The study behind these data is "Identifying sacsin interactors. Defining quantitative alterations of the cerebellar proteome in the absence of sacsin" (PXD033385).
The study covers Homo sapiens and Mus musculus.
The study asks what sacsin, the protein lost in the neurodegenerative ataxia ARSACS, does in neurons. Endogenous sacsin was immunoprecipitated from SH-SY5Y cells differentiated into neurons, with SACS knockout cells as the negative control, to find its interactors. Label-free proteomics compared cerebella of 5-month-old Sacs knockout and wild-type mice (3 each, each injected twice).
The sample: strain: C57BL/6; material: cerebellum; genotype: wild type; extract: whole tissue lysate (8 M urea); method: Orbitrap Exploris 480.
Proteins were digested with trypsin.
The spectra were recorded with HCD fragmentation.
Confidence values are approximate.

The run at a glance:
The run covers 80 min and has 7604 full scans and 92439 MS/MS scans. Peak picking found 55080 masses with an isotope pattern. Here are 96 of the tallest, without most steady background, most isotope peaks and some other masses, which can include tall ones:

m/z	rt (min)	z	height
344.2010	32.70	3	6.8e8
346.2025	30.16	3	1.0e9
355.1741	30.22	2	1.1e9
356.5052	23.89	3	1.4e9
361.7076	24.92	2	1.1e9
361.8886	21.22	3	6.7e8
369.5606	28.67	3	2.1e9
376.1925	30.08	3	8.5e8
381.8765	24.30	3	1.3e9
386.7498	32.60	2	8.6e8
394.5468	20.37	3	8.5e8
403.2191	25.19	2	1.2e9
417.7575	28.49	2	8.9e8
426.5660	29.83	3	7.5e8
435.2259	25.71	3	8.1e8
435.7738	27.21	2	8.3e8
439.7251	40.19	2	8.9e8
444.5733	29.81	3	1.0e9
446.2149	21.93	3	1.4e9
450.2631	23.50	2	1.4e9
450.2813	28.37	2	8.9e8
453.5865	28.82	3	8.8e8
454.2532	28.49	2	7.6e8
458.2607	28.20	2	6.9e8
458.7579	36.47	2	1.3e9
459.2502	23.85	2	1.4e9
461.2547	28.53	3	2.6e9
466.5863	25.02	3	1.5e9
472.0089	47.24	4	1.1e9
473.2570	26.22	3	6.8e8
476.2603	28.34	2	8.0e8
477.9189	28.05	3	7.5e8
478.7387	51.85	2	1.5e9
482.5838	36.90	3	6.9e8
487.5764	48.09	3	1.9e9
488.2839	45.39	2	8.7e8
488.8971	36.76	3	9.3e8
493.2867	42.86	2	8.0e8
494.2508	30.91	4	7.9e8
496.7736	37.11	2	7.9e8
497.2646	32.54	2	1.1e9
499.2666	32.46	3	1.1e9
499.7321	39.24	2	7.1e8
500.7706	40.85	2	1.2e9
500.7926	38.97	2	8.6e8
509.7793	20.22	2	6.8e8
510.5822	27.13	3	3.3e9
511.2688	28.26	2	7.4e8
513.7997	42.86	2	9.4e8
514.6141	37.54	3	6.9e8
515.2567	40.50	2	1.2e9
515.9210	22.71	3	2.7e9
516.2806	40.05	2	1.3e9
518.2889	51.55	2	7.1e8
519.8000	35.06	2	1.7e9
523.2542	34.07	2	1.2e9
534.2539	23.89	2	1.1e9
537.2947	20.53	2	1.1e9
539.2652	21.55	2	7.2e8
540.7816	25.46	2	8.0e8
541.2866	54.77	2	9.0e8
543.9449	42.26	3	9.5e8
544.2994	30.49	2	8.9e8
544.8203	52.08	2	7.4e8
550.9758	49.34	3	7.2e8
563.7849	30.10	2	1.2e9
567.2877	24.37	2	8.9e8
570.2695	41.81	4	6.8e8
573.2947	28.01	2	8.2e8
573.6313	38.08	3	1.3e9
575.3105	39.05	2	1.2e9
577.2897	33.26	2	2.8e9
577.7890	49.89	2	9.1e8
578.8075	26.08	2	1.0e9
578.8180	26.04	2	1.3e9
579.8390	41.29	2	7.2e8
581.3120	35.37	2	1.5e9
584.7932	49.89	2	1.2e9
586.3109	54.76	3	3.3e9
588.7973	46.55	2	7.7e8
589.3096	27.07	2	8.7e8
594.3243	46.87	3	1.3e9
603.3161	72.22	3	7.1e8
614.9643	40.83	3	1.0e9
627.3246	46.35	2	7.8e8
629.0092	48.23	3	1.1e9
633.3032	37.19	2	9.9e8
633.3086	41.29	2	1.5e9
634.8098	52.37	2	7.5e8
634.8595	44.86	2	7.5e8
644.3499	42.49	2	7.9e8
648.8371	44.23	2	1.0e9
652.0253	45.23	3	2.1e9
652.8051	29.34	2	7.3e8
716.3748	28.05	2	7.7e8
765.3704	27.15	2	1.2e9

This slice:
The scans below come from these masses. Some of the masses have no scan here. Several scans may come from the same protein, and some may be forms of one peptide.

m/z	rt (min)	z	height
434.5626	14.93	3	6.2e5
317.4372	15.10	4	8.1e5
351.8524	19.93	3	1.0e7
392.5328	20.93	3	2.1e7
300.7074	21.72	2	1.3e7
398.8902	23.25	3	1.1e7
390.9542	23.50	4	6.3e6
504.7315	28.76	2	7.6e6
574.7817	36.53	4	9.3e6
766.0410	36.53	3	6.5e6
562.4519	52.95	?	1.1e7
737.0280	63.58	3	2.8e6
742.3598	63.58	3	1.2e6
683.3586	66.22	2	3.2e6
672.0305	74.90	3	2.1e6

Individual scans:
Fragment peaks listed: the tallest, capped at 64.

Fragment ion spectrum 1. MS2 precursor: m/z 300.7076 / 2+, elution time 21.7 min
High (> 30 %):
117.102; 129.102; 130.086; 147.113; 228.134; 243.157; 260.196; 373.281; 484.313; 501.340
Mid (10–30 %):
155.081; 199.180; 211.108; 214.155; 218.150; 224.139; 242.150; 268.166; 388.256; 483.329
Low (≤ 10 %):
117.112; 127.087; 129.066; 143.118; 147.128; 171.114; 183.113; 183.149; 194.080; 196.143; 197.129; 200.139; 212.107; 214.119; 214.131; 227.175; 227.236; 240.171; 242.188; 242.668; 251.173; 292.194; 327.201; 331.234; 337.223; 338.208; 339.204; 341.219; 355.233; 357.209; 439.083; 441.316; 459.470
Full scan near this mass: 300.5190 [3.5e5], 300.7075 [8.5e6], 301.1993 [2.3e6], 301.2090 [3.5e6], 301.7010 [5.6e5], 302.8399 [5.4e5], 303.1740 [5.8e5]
Rank 1: no peptide assigned

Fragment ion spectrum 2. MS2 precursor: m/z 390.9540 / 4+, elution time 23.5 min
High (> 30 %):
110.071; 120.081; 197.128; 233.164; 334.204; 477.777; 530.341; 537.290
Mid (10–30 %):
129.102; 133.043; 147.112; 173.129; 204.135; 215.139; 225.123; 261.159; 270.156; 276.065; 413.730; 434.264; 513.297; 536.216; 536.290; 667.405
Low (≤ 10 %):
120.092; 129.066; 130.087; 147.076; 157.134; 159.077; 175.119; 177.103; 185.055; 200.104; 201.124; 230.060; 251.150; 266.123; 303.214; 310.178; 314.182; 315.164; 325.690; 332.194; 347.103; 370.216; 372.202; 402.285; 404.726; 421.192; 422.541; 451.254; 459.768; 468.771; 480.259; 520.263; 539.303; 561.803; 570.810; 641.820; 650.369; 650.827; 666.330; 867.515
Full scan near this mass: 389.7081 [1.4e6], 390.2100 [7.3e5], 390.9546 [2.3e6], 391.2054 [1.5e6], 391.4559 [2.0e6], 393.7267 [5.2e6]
Rank 1: FIC[Carbamidomethyl]DASSLHQVRK [0.99]
Annotation: y1 +K = 147.11; y2 +R = 303.21; y3 +V = 402.29; y4 +Q = 530.34; y5 +H = 667.41; y5^2 = 334.20; y7 +SL = 867.52; y7^2 = 434.26; y8^2 +S = 477.78; y9^2 +A = 513.30; y10^2 +D = 570.81; y11^2 +C[Carbamidomethyl] = 650.83; b2 +FI = 261.16; b3 +C[Carbamidomethyl] = 421.19; b4 +D = 536.22; y1-18 = 129.10; y1-17 = 130.09; y5-17 = 650.37; y5-17^2 = 325.69; y8-18^2 = 468.77; y10-18^2 = 561.80; y11-18^2 = 641.82; a2 = 233.16; internal AS = 159.08; internal SL-28 = 173.13; internal SL = 201.12; internal LH = 251.15; internal HQ = 266.12; internal C[Carbamidomethyl]D = 276.07; internal C[Carbamidomethyl]DA = 347.10; immonium H = 110.07; immonium F = 120.08; immonium C(cam) = 133.04

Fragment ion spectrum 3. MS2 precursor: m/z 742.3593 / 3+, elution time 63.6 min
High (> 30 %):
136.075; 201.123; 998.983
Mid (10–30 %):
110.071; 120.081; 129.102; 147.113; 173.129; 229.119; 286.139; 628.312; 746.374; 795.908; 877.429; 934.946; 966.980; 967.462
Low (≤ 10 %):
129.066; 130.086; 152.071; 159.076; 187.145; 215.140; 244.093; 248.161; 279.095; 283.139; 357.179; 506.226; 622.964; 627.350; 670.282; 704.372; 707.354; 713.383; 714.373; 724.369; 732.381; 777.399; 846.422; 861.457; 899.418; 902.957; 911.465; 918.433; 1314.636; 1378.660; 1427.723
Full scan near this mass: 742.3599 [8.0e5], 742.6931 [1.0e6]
Rank 1: DLGADYVLTEEELRM[Oxidation]PETK [0.99]
Annotation: y1 +K = 147.11; y2 +T = 248.16; y6 = 777.40; y11 = 1378.66; y12^2 +L = 746.37; y13^2 +V = 795.91; y15^2 +DY = 934.95; y17^2 +GA = 998.98; b2 +DL = 229.12; b3 +G = 286.14; b4 +A = 357.18; y1-18 = 129.10; y1-17 = 130.09; y12-64^2 = 714.37; y15-64^2 = 902.96; y17-64^2 = 966.98; a2 = 201.12; internal GA = 129.07; internal LT-28 = 187.15; internal LT = 215.14; internal GAD = 244.09; immonium Y = 136.08

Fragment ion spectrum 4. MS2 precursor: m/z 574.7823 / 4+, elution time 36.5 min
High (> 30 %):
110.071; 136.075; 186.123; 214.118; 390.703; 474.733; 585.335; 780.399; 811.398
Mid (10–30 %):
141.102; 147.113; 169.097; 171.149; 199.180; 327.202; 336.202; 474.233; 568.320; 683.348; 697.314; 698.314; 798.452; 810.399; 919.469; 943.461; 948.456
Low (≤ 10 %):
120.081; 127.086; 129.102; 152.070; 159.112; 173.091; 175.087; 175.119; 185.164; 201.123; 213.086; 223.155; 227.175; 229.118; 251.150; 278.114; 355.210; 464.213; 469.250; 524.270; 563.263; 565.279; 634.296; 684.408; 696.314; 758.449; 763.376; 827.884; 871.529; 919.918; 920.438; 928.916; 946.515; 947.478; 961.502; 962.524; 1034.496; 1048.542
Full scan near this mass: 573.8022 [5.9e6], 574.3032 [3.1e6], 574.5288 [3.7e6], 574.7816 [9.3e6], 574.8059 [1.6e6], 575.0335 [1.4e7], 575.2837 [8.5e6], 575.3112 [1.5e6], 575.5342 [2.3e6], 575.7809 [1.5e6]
Rank 1: NVIIW[Oxidation]GNHSSTQYPDVNHAK [0.85]
Annotation: y1 +K = 147.11; y3 +HA = 355.21; y4 +N = 469.25; y5 +V = 568.32; y6 +D = 683.35; y7 +P = 780.40; y7^2 = 390.70; y8 +Y = 943.46; y15^2 = 827.88; y16^2 +W[Oxidation] = 928.92; b2 +NV = 214.12; b3 +I = 327.20; y1-18 = 129.10; y2-17 = 201.12; y7-17 = 763.38; y16-18^2 = 919.92; a2 = 186.12; internal II-28 = 199.18; internal PD = 213.09; internal II = 227.18; internal PDVNHA = 634.30; immonium H = 110.07; immonium Y = 136.08

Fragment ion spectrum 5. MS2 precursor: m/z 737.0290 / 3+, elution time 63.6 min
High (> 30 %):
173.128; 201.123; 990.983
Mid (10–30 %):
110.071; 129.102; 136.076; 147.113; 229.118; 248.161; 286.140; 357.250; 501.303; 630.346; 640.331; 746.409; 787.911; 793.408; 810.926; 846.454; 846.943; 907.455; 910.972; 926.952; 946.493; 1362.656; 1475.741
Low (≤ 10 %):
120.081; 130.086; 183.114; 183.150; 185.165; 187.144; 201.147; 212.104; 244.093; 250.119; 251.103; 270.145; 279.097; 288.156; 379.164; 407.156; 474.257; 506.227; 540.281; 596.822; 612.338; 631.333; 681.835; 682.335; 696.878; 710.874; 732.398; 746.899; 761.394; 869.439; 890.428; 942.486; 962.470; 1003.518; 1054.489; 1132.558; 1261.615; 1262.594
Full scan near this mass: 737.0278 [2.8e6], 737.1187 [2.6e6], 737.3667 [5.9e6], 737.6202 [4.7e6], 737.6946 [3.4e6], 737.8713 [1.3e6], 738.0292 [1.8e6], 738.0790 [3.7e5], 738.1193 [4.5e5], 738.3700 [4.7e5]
Compared with scan 3, this peptide measures about 15.99 Da lighter. Shared peaks include scan 3's b2, b3, y1 and y2. Moved by the same mass, divided by the ion's charge: that scan's y6 to 761.39, y11 to 1362.66, y13^2 to 787.91, y15^2 to 926.95, y17^2 to 990.98.
Rank 1: DLGADYVLTEEELRMPETK [0.99]
Annotation: y1 +K = 147.11; y2 +T = 248.16; y4 +PE = 474.26; y6 +RM = 761.39; y8 +EL = 1003.52; y9 +E = 1132.56; y10 +E = 1261.62; y11 +T = 1362.66; y11^2 = 681.84; y12 +L = 1475.74; y13^2 +V = 787.91; y14^2 +Y = 869.44; y15^2 +D = 926.95; y16^2 +A = 962.47; y17^2 +G = 990.98; b2 +DL = 229.12; b3 +G = 286.14; y1-18 = 129.10; y1-17 = 130.09; a2 = 201.12; internal GAD = 244.09; internal DY-28 = 251.10; internal DY = 279.10; internal GADY = 407.16; immonium Y = 136.08; y11^2 M+1 = 682.34

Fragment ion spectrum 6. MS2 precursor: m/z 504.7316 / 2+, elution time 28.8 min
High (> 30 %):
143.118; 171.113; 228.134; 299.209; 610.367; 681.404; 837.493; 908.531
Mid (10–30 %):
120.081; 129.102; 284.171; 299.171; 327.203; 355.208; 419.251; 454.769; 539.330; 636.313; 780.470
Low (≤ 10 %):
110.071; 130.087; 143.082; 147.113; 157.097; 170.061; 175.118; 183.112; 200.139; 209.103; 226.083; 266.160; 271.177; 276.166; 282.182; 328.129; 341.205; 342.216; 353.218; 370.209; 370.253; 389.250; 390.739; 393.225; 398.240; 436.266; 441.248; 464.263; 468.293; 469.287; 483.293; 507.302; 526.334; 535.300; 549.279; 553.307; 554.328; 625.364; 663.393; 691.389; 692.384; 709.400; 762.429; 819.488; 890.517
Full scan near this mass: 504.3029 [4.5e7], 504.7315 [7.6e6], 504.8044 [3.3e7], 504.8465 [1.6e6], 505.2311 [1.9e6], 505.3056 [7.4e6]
Rank 1: [Glu->pyro-Glu]-ENFSC[Carbamidomethyl]LTR [0.40]
Annotation: y1 +R = 175.12; y2 +T = 276.17; y3 +L = 389.25; y4 +C[Carbamidomethyl] = 549.28; y5 +S = 636.31; b2 +[Glu->pyro-Glu]-EN = 226.08; immonium F = 120.08

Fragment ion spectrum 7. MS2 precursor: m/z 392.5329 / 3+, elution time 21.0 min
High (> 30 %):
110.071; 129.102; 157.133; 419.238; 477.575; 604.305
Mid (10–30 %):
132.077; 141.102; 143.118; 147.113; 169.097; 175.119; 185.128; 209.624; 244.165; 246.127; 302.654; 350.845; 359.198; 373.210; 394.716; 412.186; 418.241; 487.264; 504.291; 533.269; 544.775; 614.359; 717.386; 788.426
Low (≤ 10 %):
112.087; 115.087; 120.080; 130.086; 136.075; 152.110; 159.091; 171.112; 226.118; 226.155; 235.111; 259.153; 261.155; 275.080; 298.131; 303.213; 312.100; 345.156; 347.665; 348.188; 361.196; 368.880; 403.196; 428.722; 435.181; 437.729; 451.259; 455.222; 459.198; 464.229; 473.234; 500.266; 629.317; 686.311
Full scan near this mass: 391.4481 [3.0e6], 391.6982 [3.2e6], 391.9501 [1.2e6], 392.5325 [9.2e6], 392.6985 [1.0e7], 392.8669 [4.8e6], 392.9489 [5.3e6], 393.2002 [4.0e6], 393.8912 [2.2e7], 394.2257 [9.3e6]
Rank 1: NC[Carbamidomethyl]LALADDRK [0.99]
Annotation: y1 +K = 147.11; y2 +R = 303.21; y2^2 = 152.11; y3 +D = 418.24; y3^2 = 209.62; y4 +D = 533.27; y5 +A = 604.31; y5^2 = 302.65; y6 +L = 717.39; y6^2 = 359.20; y7 +A = 788.43; y7^2 = 394.72; y8^2 +L = 451.26; b2 +NC[Carbamidomethyl] = 275.08; b4 +LA = 459.20; y1-18 = 129.10; y1-17 = 130.09; internal C[Carbamidomethyl]LA = 345.16; immonium R-17 = 112.09

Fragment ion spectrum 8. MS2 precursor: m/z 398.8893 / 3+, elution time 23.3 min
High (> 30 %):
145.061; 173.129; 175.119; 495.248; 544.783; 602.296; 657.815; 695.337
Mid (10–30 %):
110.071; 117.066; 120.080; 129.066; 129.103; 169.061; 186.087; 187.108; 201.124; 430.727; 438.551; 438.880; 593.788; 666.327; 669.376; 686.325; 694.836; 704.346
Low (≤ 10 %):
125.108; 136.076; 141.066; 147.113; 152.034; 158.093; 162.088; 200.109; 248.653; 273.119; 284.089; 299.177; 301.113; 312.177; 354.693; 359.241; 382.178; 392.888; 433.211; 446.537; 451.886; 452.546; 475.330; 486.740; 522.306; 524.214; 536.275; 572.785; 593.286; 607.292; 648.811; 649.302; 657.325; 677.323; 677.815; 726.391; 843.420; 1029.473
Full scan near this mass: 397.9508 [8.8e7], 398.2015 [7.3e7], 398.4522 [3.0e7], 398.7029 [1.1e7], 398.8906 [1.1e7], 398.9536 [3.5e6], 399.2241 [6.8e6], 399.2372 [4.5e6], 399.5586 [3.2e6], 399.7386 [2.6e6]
Rank 1: QQLVETHLAR [0.98]
Annotation: y1 +R = 175.12; y3 +LA = 359.24; y4^2 +H = 248.65; y5^2 +T = 299.18; y6 +E = 726.39; y1-17 = 158.09; y6-18^2 = 354.69; parent-18^3 = 392.89; immonium H = 110.07

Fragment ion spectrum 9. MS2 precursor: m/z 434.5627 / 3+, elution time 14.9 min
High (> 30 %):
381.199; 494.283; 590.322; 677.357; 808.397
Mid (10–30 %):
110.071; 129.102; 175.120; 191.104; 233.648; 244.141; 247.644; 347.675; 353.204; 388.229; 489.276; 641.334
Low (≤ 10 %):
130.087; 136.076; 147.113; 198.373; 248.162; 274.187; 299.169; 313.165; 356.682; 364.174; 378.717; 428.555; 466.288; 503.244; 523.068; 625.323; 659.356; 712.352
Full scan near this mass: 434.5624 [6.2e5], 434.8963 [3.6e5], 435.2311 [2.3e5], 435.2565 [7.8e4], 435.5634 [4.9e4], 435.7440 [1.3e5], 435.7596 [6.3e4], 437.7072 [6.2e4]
Rank 1: SRHIMSTTNVR [0.99]
Annotation: y1 +R = 175.12; y2 +V = 274.19; y3 +N = 388.23; y4 +T = 489.28; y5 +T = 590.32; y6 +S = 677.36; y7 +M = 808.40; b2 +SR = 244.14; b3 +H = 381.20; b3^2 = 191.10; b4 +I = 494.28; b4^2 = 247.64; b5 +M = 625.32; b5^2 = 313.17; b6 +S = 712.35; b6^2 = 356.68; y6-18 = 659.36; b3-17 = 364.17; b6-18^2 = 347.68; a3 = 353.20; a4 = 466.29; parent-18^3 = 428.56; immonium H = 110.07

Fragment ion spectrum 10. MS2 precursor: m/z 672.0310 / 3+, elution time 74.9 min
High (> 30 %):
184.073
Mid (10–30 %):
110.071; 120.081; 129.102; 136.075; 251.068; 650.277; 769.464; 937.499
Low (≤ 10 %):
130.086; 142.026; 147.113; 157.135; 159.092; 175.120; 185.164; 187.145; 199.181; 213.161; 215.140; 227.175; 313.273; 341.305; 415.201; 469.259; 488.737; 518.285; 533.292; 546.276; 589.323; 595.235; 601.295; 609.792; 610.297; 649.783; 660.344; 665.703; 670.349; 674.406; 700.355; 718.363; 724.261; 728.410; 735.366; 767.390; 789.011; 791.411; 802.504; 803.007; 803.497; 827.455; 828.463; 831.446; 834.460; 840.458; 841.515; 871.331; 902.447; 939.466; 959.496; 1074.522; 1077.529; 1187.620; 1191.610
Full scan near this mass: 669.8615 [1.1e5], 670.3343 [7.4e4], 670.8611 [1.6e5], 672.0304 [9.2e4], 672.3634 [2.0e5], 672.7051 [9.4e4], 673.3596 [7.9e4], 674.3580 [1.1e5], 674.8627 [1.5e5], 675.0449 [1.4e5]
Rank 1: ILGELAMVLDQIEAELEK [0.99]
Annotation: y1 +K = 147.11; y4 +ELE = 518.29; y5 +A = 589.32; y6 +E = 718.36; y7 +I = 831.45; y8 +Q = 959.50; y9 +D = 1074.52; y10 +L = 1187.62; b2 +IL = 227.18; b7 = 728.41; b8 +V = 827.46; y1-18 = 129.10; y1-17 = 130.09; y6-18 = 700.36; a2 = 199.18

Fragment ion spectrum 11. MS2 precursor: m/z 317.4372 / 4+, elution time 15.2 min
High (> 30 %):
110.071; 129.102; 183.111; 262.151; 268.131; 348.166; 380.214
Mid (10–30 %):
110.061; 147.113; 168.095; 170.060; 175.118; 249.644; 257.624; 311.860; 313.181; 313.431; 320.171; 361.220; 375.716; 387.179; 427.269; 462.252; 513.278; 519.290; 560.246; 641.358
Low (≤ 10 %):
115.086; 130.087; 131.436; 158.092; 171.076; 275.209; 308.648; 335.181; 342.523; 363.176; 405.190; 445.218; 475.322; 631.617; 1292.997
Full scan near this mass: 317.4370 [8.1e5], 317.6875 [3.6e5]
Rank 1: KLERLEHVSR [0.99]
Annotation: y1 +R = 175.12; y2 +S = 262.15; y3 +V = 361.22; y4^2 +H = 249.64; y8^2 = 513.28; y8^3 = 342.52; y9^3 +L = 380.21; y1-17 = 158.09; parent-17^4 = 313.18; immonium H = 110.07; parent-17^4 M+1 = 313.43

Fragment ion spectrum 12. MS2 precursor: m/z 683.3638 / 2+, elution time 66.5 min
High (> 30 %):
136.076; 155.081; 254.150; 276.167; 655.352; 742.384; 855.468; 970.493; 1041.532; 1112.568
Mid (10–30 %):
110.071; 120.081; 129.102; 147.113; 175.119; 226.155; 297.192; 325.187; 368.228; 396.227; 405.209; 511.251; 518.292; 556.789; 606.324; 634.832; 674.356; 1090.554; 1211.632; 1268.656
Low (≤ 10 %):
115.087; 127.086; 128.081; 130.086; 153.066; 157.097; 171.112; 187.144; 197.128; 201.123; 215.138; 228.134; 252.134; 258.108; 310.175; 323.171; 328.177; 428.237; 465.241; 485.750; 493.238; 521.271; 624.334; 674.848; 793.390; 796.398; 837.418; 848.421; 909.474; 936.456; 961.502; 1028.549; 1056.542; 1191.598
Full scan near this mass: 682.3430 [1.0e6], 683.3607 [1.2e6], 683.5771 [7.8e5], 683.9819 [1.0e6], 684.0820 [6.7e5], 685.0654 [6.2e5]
Rank 1: PGVAADLSHIETR [0.90]
Annotation: y1 +R = 175.12; y2 +T = 276.17; y3 +E = 405.21; y4 +I = 518.29; y5 +H = 655.35; y6 +S = 742.38; y7 +L = 855.47; y7^2 = 428.24; y8 +D = 970.49; y8^2 = 485.75; y9 +A = 1041.53; y9^2 = 521.27; y10 +A = 1112.57; y10^2 = 556.79; y11 +V = 1211.63; y11^2 = 606.32; y12 +G = 1268.66; y12^2 = 634.83; b2 +PG = 155.08; b3 +V = 254.15; b4 +A = 325.19; b5 +A = 396.23; b6 +D = 511.25; b7 +L = 624.33; b9 +SH = 848.42; b10 +I = 961.50; b11 +E = 1090.55; b12 +T = 1191.60; b6-18 = 493.24; a2 = 127.09; a3 = 226.16; a4 = 297.19; a5 = 368.23; parent-18^2 = 674.36; parent-17^2 = 674.85; internal GV-28 = 129.10; internal GV = 157.10; internal VA = 171.11; internal LS = 201.12; internal GVA = 228.13; internal AAD = 258.11; immonium H = 110.07

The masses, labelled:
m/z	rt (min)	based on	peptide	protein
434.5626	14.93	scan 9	SRHIMSTTNVR	Slc17a7
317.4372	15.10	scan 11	KLERLEHVSR	Mug1
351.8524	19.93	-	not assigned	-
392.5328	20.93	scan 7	NC[Carbamidomethyl]LALADDRK	Macroh2a1
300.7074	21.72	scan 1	not assigned	-
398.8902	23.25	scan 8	QQLVETHLAR	APLP2
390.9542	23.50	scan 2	FIC[Carbamidomethyl]DASSLHQVRK	Taco1
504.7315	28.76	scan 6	[Glu->pyro-Glu]-ENFSC[Carbamidomethyl]LTR (only a guess)	Mdh1, if the peptide is right
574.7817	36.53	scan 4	NVIIW[Oxidation]GNHSSTQYPDVNHAK	Mdh1
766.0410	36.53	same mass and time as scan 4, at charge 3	NVIIW[Oxidation]GNHSSTQYPDVNHAK	Mdh1
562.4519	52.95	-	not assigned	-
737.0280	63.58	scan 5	DLGADYVLTEEELRMPETK	Mecr
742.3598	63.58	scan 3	DLGADYVLTEEELRM[Oxidation]PETK	Mecr
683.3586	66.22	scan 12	PGVAADLSHIETR	Mdh2
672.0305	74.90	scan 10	ILGELAMVLDQIEAELEK	Gdap1l1